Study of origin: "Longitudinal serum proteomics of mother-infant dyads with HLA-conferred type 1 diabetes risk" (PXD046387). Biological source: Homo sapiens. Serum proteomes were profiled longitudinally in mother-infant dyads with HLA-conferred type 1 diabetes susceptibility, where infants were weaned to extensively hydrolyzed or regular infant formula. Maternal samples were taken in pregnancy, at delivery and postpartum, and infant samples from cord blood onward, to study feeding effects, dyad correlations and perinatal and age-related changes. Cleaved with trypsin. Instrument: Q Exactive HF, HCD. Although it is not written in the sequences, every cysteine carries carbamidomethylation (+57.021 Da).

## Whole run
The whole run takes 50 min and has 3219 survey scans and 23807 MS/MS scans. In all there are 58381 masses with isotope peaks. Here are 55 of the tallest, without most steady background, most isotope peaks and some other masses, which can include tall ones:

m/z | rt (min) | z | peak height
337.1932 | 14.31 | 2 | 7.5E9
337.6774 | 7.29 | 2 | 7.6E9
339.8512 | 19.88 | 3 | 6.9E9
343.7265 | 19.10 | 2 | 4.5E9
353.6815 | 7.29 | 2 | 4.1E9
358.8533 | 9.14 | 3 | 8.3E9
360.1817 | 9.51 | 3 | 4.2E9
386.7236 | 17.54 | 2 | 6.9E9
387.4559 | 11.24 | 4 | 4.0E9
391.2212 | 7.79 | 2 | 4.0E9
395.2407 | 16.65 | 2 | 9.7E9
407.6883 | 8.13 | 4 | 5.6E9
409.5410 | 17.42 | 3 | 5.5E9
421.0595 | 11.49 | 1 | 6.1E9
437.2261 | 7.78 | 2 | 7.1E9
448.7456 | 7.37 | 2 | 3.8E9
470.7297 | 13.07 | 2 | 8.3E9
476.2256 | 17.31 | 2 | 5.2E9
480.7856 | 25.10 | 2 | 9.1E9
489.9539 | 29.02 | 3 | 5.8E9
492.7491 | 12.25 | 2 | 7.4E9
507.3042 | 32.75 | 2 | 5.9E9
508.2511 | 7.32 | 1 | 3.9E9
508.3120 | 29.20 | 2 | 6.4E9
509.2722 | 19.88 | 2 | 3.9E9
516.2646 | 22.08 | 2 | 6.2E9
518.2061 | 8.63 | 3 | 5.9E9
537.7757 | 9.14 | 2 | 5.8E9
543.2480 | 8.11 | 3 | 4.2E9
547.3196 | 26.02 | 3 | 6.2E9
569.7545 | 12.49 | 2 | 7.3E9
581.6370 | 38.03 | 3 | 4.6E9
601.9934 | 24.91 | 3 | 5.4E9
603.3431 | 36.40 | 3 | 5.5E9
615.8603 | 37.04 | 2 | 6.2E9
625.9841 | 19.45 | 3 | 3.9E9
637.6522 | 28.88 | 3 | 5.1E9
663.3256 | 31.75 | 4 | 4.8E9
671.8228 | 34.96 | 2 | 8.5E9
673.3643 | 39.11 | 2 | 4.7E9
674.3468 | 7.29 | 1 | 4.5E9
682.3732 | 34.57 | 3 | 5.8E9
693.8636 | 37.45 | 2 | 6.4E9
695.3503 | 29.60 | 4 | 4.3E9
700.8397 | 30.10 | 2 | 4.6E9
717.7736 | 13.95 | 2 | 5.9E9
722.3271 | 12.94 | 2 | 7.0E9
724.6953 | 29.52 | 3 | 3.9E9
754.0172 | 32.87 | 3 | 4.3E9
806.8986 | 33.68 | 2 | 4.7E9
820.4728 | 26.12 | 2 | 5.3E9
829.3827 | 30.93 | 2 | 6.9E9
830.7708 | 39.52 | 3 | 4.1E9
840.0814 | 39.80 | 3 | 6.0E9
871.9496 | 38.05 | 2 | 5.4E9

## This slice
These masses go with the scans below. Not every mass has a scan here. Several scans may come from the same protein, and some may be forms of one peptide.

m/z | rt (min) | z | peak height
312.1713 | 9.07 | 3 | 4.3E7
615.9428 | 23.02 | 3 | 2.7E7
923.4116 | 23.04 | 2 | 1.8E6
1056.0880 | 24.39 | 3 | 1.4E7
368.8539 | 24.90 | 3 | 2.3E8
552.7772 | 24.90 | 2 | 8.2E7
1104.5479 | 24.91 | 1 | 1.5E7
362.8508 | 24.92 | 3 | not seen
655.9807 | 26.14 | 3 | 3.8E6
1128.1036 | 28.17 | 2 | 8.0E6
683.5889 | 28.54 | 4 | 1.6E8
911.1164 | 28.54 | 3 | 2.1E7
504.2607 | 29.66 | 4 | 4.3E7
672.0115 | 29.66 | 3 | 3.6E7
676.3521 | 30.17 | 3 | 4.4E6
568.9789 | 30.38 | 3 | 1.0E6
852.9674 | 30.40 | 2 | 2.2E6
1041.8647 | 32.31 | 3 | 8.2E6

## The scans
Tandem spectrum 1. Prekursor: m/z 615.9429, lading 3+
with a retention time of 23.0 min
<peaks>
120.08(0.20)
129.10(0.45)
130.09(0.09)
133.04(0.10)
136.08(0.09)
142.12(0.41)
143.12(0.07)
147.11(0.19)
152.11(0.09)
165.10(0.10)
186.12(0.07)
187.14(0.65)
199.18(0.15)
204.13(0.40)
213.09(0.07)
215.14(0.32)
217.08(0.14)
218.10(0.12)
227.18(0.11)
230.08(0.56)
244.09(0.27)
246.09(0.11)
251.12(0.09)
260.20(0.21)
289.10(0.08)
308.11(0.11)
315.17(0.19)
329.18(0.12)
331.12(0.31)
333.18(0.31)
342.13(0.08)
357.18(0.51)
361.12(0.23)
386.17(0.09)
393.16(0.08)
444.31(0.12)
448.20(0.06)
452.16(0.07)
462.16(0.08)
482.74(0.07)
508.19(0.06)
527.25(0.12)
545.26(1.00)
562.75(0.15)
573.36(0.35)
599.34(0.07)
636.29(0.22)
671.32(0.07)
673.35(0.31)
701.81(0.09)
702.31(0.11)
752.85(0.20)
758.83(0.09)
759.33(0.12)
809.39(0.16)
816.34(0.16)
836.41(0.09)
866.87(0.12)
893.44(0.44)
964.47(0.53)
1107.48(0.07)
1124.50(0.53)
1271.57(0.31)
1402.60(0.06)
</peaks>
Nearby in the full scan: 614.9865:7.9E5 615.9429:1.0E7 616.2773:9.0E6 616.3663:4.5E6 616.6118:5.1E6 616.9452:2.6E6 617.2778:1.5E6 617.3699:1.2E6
Proposed sequence: ITDNMFCAGYKPDEGK
Estimated confidence: 0.99
From: Prothrombin (F2, P00734)
Interpreted peaks:
ion	m/z
imm(F)	120.08
y1-H2O	129.10
y1-NH3	130.09
imm(C(cam))	133.04
imm(Y)	136.08
y1	147.11
y2-H2O	186.12
a2	187.14
y2	204.13
int PD	213.09
b2	215.14
int TD	217.08
int NM-CO	218.10
int DN	230.08
int NM	246.09
int CAG	289.10
int FC	308.11
y3-H2O	315.17
int TDN	331.12
y3	333.18
int PDE	342.13
int DNM	361.12
int NMF	393.16
y4	448.20
int CAGY	452.16
int TDNM	462.16
y9^2	482.74
int DNMF	508.19
y5-H2O	527.25
y5	545.26
y10^2	562.75
y11^2	636.29
y6	673.35
y12^2	701.81
y12^2 isotope	702.31
y13^2	758.83
y13^2 isotope	759.33
y14^2	816.34
y7	836.41
y15^2	866.87
y8	893.44
y9	964.47
y10-NH3	1107.48
y10	1124.50
y11	1271.57
y12	1402.60

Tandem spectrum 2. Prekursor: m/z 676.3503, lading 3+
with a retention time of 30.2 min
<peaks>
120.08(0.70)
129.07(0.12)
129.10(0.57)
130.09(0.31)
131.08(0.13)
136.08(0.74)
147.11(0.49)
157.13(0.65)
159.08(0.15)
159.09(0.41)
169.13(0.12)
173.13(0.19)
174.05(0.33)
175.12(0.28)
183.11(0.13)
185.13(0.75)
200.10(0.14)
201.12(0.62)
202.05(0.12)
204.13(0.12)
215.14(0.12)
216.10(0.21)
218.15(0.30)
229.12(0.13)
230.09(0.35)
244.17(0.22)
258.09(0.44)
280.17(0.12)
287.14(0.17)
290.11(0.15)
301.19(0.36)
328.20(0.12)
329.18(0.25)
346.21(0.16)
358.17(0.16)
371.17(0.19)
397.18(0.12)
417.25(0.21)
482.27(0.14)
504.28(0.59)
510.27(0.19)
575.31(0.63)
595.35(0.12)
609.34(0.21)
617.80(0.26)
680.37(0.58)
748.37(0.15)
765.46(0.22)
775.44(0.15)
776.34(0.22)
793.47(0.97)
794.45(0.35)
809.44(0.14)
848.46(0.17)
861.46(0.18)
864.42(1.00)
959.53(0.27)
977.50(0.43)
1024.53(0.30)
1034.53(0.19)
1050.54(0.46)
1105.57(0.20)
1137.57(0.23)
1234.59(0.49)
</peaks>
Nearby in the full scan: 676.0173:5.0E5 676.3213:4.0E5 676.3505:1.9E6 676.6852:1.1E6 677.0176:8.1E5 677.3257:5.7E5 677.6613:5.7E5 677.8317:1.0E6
Proposed sequence: LAVTTHGLPCLAW(+31.99)ASAQAK
Estimated confidence: 0.90
From: Prothrombin (F2, P00734)
Interpreted peaks:
ion	m/z
y1-H2O	129.10
y1-NH3	130.09
int AS-CO	131.08
y1	147.11
a2	157.13
int AS	159.08
imm(W)	159.09
b2	185.13
int AQ	200.10
y2-NH3	201.12
y2	218.15
int PC-CO	230.09
int PC	258.09
int SAQ	287.14
int AW(+31.99)	290.11
y3-H2O	328.20
y3-NH3	329.18
y3	346.21
int ASAQ	358.17
int LPC	371.17
int TTHG	397.18
y4	417.25
y5	504.28
y6	575.31
y11^2	617.80
b7	680.37
b8-H2O	775.44
y8	864.42
y9	977.50
b10	1050.54
y11	1234.59

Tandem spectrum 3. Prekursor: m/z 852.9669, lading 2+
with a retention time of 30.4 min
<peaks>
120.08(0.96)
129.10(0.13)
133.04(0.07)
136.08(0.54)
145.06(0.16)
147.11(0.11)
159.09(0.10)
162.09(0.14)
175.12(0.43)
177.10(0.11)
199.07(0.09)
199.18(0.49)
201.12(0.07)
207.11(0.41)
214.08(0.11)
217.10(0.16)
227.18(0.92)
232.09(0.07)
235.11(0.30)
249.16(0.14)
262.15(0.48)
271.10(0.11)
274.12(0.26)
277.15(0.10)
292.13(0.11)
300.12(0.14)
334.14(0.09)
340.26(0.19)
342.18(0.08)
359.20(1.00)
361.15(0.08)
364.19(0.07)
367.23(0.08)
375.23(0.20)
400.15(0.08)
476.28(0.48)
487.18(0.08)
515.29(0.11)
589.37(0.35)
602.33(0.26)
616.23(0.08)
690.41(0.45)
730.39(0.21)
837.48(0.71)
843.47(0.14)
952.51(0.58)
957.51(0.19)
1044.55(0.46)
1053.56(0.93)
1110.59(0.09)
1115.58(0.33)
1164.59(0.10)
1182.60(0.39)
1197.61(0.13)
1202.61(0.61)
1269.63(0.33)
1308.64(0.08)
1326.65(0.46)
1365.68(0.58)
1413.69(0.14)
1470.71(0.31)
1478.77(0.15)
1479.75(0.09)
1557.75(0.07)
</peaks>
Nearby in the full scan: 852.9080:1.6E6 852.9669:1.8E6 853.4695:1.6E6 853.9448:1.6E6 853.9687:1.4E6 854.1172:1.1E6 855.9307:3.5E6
Proposed sequence: LLIYSASNLQSGVPSR
Estimated confidence: 0.99
From: Probable non-functional immunoglobulinn kappa variable 1-37 (IGKV1-37, A0A075B6S9)
Interpreted peaks:
ion	m/z
imm(Y)	136.08
int SG	145.06
y1	175.12
a2	199.18
b2	227.18
int IY-CO	249.16
y2	262.15
int IY	277.15
b3	340.26
y3-NH3	342.18
y3	359.20
int IYS	364.19
y5	515.29
y6	602.33
y7	730.39
y8	843.47
y9	957.51
y10	1044.55
y11	1115.58
y12	1202.61
y13	1365.68
y14	1478.77

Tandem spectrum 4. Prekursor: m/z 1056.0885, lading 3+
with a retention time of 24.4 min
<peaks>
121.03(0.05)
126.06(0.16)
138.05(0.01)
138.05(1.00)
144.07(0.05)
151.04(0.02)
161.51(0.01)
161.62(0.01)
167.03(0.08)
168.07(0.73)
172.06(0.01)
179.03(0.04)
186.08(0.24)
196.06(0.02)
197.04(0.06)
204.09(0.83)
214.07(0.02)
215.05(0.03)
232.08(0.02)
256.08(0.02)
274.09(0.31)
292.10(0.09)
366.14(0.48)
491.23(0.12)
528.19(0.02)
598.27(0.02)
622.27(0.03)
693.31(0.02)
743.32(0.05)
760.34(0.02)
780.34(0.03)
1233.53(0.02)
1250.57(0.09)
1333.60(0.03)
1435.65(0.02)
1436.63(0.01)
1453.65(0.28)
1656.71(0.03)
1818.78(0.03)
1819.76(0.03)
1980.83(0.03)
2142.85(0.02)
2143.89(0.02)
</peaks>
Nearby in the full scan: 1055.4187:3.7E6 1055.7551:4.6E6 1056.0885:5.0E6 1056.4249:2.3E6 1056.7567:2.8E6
Proposed sequence: LGN(+1913.68)WSAMPSCK as its M+2 isotope
Estimated confidence: 0.90
From: Beta-2-glycoprotein 1 (APOH, P02749)
Interpreted peaks:
ion	m/z
HexNAc fragment	138.05
HexNAc fragment	144.07
HexNAc-2H2O	168.07
HexNAc-H2O	186.08
HexNAc	204.09
NeuAc-H2O	274.09
NeuAc	292.10
HexHexNAc	366.14
y4	491.23
Hex2HexNAc	528.19
y5	622.27
y6	693.31
b7-NH3	743.32
b7	760.34
y7	780.34
Y0	1250.57
Y1	1453.65
Y2	1656.71
Y3	1818.78
Y4	1980.83

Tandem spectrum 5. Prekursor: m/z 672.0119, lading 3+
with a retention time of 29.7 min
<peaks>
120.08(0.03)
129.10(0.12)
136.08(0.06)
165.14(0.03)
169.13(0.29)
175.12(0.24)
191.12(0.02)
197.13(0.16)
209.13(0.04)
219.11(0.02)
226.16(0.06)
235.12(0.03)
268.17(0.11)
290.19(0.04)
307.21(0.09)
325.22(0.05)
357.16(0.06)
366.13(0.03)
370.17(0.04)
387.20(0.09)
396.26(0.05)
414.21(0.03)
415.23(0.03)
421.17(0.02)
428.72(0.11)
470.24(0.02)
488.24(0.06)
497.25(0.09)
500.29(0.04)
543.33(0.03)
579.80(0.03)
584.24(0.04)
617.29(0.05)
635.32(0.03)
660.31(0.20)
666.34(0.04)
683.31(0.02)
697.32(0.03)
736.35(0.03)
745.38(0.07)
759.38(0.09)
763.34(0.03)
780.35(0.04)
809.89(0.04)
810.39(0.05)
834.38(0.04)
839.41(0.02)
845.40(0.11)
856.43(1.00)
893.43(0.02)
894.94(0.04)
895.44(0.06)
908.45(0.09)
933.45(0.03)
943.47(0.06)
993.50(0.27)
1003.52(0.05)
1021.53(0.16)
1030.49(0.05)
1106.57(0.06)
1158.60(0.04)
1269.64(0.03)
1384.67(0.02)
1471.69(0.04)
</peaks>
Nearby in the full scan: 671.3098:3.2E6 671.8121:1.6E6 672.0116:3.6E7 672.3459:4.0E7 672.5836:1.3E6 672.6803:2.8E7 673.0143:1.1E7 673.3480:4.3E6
Proposed sequence: KPVAFSDYIHPVCLPDR
Estimated confidence: 0.99
From: Prothrombin (F2, P00734)
Interpreted peaks:
ion	m/z
imm(F)	120.08
imm(Y)	136.08
int PV-CO	169.13
y1	175.12
int AF-CO	191.12
int PV	197.13
b2-NH3	209.13
int AF	219.11
b2	226.16
int HP	235.12
int PVA	268.17
b3-H2O	307.21
b3	325.22
int PVC	357.16
int SDY	366.13
y3-NH3	370.17
y3	387.20
b4	396.26
int YIH	414.21
int PVAF	415.23
int AFSD	421.17
y7^2	428.72
int PVCL	470.24
y8-H2O^2	488.24
y8^2	497.25
y4	500.29
b5	543.33
b10^2	579.80
y10^2	635.32
y5	660.31
precursor-NH3^3	666.34
y12^2	736.35
b7	745.38
y6	759.38
y13^2	809.89
y13^2 isotope	810.39
y7-NH3	839.41
y14^2	845.40
y7	856.43
y15^2	894.94
y15^2 isotope	895.44
b8	908.45
y16^2	943.47
y8	993.50
b9-H2O	1003.52
b9	1021.53
y9	1106.57
b10	1158.60
y10	1269.64
y11	1384.67
y12	1471.69

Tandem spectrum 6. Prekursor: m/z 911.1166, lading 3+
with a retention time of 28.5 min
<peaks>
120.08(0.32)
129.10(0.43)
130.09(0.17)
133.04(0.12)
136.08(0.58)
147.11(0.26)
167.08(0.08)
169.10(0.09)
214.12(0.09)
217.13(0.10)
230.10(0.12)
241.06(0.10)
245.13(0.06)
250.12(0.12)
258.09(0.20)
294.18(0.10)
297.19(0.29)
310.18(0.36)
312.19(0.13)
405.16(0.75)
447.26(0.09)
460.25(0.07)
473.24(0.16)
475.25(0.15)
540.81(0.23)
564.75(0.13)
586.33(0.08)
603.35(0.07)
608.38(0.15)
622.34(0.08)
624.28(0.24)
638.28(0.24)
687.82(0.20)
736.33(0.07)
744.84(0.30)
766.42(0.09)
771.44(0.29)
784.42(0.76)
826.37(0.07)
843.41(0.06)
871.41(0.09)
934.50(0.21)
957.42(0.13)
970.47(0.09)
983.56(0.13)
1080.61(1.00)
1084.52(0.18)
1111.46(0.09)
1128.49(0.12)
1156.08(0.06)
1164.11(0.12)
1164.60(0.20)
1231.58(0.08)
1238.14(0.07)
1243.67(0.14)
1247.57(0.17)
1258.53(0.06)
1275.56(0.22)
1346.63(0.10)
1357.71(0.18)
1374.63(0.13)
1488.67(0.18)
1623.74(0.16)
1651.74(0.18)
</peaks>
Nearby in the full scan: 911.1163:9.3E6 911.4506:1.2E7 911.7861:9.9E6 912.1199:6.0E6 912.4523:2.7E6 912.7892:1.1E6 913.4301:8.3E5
Proposed sequence: CPFPSRPDNGFVNYPAKPTLYYK
Estimated confidence: 0.99
From: Beta-2-glycoprotein 1 (APOH, P02749)
Interpreted peaks:
ion	m/z
imm(F)	120.08
y1-H2O	129.10
y1-NH3	130.09
a1	133.04
imm(Y)	136.08
y1	147.11
int PA	169.10
int VN	214.12
int PF-CO	217.13
a2	230.10
int PF	245.13
b2	258.09
int PTL-H2O	294.18
int PAK	297.19
y2	310.18
int PTL	312.19
b3	405.16
int YPAK	460.25
y3	473.24
int PTLY	475.25
y9^2	540.81
b10^2	564.75
y4	586.33
int PAKPTL	608.38
y10^2	622.34
b11^2	638.28
b12^2	687.82
b13-NH3^2	736.33
b13^2	744.84
y6-H2O	766.42
y6	784.42
b14^2	826.37
b8	957.42
y8	983.56
y9	1080.61
b10-NH3	1111.46
b10	1128.49
y10	1243.67
b11-NH3	1258.53
b11	1275.56
a12	1346.63
y11	1357.71
b12	1374.63
b13	1488.67
a14	1623.74
b14	1651.74

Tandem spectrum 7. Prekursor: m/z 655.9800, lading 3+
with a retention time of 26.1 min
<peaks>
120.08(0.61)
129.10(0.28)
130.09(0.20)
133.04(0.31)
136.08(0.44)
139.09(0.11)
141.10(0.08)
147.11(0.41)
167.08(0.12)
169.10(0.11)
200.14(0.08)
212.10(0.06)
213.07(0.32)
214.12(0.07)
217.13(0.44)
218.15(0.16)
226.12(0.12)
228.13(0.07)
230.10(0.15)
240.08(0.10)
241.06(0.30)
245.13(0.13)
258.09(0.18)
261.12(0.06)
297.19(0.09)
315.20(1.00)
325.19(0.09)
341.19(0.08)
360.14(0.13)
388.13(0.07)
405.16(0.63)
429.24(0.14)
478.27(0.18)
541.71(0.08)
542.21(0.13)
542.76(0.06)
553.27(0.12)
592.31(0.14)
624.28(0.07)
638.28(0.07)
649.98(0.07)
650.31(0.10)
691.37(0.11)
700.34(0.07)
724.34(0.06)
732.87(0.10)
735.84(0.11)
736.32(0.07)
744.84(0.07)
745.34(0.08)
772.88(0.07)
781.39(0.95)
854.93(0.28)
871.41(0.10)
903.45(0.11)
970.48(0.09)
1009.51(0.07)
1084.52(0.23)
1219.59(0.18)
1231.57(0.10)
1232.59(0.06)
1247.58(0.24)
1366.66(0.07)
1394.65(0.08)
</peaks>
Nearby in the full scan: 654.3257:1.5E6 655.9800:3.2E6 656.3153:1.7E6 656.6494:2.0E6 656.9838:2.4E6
Relative to scan 6, this peptide measures about 765.41 Da lighter. The peaks in common include that scan's b2, b3, b11^2, b13^2 and y1. Shifted by that mass: scan 6's y8 to 218.15 (y2 here), y9 to 315.20 (y3 here), y10 to 478.27 (y4 here), y11 to 592.31 (y5 here).
Proposed sequence: CPFPSRPDNGFVNYPAK
Estimated confidence: 0.99
From: Beta-2-glycoprotein 1 (APOH, P02749)
Interpreted peaks:
ion	m/z
imm(F)	120.08
y1-H2O	129.10
y1-NH3	130.09
a1	133.04
imm(Y)	136.08
int PA-CO	141.10
y1	147.11
int PA	169.10
y2-H2O	200.14
int VN	214.12
int PF-CO	217.13
y2	218.15
a2	230.10
b2-H2O	240.08
int PF	245.13
b2	258.09
int YP	261.12
y3-H2O	297.19
y3	315.20
int PSR	341.19
b3	405.16
y4	478.27
int PSRPD	553.27
y5	592.31
b11^2	638.28
precursor-H2O^3	649.98
precursor-NH3^3	650.31
y6	691.37
y13^2	732.87
b13-H2O^2	735.84
b13-NH3^2	736.32
b13^2	744.84
b6	745.34
y14-NH3^2	772.88
y14^2	781.39
y15^2	854.93
y16^2	903.45
y9	1009.51

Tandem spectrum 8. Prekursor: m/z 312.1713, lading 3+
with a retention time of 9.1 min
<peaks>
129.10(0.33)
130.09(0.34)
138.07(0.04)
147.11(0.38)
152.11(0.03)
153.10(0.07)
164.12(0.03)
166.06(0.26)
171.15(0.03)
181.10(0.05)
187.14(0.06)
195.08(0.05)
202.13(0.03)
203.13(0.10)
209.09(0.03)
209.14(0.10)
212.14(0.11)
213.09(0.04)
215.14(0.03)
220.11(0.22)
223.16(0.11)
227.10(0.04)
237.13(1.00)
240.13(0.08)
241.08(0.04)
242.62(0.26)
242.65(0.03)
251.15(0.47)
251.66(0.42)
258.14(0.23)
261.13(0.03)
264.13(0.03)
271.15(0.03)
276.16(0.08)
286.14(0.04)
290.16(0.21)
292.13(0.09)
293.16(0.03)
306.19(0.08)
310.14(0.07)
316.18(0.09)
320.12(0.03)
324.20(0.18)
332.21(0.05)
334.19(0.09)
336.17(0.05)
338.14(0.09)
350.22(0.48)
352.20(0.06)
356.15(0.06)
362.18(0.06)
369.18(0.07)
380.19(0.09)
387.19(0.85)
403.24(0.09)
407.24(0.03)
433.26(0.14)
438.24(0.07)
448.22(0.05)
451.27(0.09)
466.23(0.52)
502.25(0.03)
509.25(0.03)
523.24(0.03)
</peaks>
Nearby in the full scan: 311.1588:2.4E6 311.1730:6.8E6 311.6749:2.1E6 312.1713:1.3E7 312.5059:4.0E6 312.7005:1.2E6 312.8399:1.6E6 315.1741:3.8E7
Proposed sequence: VHLTPEE(-18.01)K
Estimated confidence: 0.50
Lower-ranked matches: VHLTPE(-18.01)EK 0.35
Localization is not certain.
From: Hemoglobin subunit beta (HBB, P68871) (or a close relative)
Interpreted peaks, assuming the first:
ion	m/z
y1-H2O	129.10
y1-NH3	130.09
y1	147.11
int LT-CO	187.14
int PE-H2O	209.09
a2	209.14
int EE(-18.01)-CO	213.09
int LT	215.14
int HL-CO	223.16
int PE	227.10
b2	237.13
y2-H2O	240.13
int EE(-18.01)	241.08
y4^2	242.62
int HL	251.15
y2	258.14
int PEE(-18.01)-H2O	320.12
b3-H2O	332.21
int HLT-H2O	334.19
int PEE(-18.01)	338.14
b3	350.22
int HLT	352.20
y3-H2O	369.18
y3	387.19
b4-H2O	433.26
b4	451.27
y4-H2O	466.23

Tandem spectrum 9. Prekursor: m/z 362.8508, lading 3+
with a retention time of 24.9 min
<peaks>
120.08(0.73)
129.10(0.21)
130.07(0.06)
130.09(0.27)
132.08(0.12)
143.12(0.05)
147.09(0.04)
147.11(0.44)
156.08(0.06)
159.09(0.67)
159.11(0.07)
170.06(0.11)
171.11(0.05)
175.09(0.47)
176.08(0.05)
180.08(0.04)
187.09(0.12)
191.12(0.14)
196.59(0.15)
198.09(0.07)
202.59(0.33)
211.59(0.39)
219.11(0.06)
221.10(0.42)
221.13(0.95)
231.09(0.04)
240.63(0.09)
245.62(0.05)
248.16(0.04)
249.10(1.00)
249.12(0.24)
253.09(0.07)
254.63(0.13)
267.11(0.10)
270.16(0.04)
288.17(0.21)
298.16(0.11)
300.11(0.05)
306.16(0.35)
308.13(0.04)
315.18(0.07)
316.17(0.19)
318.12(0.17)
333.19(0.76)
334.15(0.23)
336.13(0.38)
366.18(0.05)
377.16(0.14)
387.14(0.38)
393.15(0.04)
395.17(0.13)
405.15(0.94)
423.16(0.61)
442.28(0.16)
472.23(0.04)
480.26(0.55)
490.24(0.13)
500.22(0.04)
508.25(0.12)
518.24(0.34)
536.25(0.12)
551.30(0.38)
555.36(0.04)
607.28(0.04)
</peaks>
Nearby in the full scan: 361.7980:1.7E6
Proposed sequence: EHS(-18.01)SLAFWK
Estimated confidence: 0.65
Lower-ranked matches: E(-18.01)HSSLAFWK 0.10; EHSS(-18.01)LAFWK 0.10
Localization is not certain.
From: Beta-2-glycoprotein 1 (APOH, P02749)
Interpreted peaks, assuming the first:
ion	m/z
imm(F)	120.08
y1-H2O	129.10
y1-NH3	130.09
y1	147.11
imm(W)	159.09
int AF-CO	191.12
int AF	219.11
y3^2	240.63
b2-H2O	249.10
b2	267.11
int FW-CO	306.16
a3	308.13
y2-H2O	315.18
y2-NH3	316.17
b3-H2O	318.12
y2	333.19
int FW	334.15
b3	336.13
a4	395.17
b4-H2O	405.15
b4	423.16
y3	480.26
a5	508.25
b5-H2O	518.24
b5	536.25
y4	551.30
b6	607.28

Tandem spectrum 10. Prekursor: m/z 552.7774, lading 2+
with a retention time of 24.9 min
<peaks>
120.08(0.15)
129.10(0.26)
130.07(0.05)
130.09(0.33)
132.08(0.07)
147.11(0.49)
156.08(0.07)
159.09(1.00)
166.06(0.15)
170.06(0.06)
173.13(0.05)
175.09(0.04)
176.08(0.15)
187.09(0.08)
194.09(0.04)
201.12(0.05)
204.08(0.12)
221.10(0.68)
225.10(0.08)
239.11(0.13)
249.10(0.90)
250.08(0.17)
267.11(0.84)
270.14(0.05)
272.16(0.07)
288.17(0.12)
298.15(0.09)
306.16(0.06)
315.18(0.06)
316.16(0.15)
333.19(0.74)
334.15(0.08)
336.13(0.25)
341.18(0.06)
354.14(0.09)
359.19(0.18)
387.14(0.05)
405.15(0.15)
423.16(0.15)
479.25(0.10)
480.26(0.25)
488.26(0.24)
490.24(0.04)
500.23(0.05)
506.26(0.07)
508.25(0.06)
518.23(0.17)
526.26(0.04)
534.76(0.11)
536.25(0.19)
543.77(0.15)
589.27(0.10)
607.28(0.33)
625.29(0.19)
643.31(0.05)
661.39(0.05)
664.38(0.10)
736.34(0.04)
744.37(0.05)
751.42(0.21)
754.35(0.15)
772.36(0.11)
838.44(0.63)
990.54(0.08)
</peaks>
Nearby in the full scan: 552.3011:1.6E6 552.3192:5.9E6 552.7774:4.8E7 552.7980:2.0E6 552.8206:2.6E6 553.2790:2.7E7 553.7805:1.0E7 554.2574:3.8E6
Proposed sequence: EHSSLAFWK
Estimated confidence: 0.99
From: Beta-2-glycoprotein 1 (APOH, P02749)
Interpreted peaks:
ion	m/z
imm(F)	120.08
y1-H2O	129.10
y1-NH3	130.09
y1	147.11
imm(W)	159.09
int SL-CO	173.13
int SL	201.12
int HS	225.10
a2	239.11
b2-H2O	249.10
b2	267.11
int SLA	272.16
int FW-CO	306.16
y2-H2O	315.18
y2-NH3	316.16
y2	333.19
int FW	334.15
b3-H2O	336.13
b3	354.14
int SSLA	359.19
b4-H2O	423.16
y8-H2O^2	479.25
y3	480.26
y8^2	488.26
b5-H2O	536.25
precursor-H2O^2	543.77
b6-H2O	607.28
b6	625.29
y5	664.38
a7	744.37
y6	751.42
b7-H2O	754.35
b7	772.36
y7	838.44

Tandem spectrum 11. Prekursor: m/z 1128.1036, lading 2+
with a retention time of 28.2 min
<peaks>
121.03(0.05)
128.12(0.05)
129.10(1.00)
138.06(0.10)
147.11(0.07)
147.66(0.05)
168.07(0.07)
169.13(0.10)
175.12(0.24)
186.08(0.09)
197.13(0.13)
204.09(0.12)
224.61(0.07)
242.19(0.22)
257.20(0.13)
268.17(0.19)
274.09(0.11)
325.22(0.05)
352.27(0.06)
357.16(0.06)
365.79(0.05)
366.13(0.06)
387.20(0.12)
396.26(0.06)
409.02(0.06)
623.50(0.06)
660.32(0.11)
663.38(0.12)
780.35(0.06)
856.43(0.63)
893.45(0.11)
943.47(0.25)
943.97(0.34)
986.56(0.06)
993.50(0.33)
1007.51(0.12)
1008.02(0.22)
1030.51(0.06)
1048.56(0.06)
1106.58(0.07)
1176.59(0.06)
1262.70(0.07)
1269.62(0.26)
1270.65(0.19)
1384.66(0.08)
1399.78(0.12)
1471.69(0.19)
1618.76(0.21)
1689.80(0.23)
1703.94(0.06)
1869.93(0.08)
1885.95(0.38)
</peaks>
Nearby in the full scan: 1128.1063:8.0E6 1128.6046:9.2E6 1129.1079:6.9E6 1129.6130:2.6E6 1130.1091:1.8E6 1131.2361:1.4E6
Relative to scan 5, the neutral mass is about 241.18 Da heavier. Shared peaks include that scan's y5, y7, y8, y9, y10, y11, y12 and y16^2. Moved by the same mass: scan 5's b7 to 986.56 (b9 here), b9 to 1262.70 (b11 here), b10 to 1399.78 (b12 here).
Proposed sequence: LKKPVAFSDYIHPVCLPDR
Estimated confidence: 0.99
From: Prothrombin (F2, P00734)
Interpreted peaks:
ion	m/z
int PV-CO	169.13
y1	175.12
int PV	197.13
b2	242.19
int KK	257.20
int PVA	268.17
b3-H2O	352.27
y3	387.20
int KPVA	396.26
y5	660.32
y7	856.43
y16^2	943.47
y16^2 isotope	943.97
b9	986.56
y8	993.50
y17^2	1007.51
y17^2 isotope	1008.02
y9	1106.58
b11	1262.70
y10	1269.62
y11	1384.66
b12	1399.78
y12	1471.69
y13	1618.76
y14	1689.80
y16	1885.95

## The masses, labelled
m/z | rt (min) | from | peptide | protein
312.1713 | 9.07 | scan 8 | VHLTPEE(-18.01)K (site uncertain) | HBB (or a close relative)
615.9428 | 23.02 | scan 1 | ITDNMFCAGYKPDEGK | F2
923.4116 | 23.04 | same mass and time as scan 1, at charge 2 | ITDNMFCAGYKPDEGK | F2
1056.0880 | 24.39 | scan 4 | LGN(+1913.68)WSAMPSCK as its M+2 isotope | APOH
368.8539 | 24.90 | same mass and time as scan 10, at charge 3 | EHSSLAFWK | APOH
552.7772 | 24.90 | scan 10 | EHSSLAFWK | APOH
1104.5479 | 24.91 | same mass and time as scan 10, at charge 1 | EHSSLAFWK | APOH
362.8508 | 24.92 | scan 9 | EHS(-18.01)SLAFWK (site uncertain) | APOH
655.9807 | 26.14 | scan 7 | CPFPSRPDNGFVNYPAK | APOH
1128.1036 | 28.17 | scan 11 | LKKPVAFSDYIHPVCLPDR | F2
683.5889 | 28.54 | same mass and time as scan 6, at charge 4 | CPFPSRPDNGFVNYPAKPTLYYK | APOH
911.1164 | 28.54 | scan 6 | CPFPSRPDNGFVNYPAKPTLYYK | APOH
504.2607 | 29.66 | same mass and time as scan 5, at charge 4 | KPVAFSDYIHPVCLPDR | F2
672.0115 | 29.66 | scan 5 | KPVAFSDYIHPVCLPDR | F2
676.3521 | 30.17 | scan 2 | LAVTTHGLPCLAW(+31.99)ASAQAK | F2
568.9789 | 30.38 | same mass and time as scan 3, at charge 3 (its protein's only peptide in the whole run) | LLIYSASNLQSGVPSR | IGKV1-37 (rests on one peptide)
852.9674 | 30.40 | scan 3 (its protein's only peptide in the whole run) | LLIYSASNLQSGVPSR | IGKV1-37 (rests on one peptide)
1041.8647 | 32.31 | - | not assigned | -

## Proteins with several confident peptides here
- Scans 1, 2, 5 and 11: 4 peptides of Prothrombin (F2, P00734). These scans cover residues 225-243, 468-486 and 544-559 of its 622 residues.
- Scans 4, 6, 7, 9 and 10: 4 peptides of Beta-2-glycoprotein 1 (APOH, P02749). These scans cover residues 205-227, 251-261 and 328-336 of its 345 residues.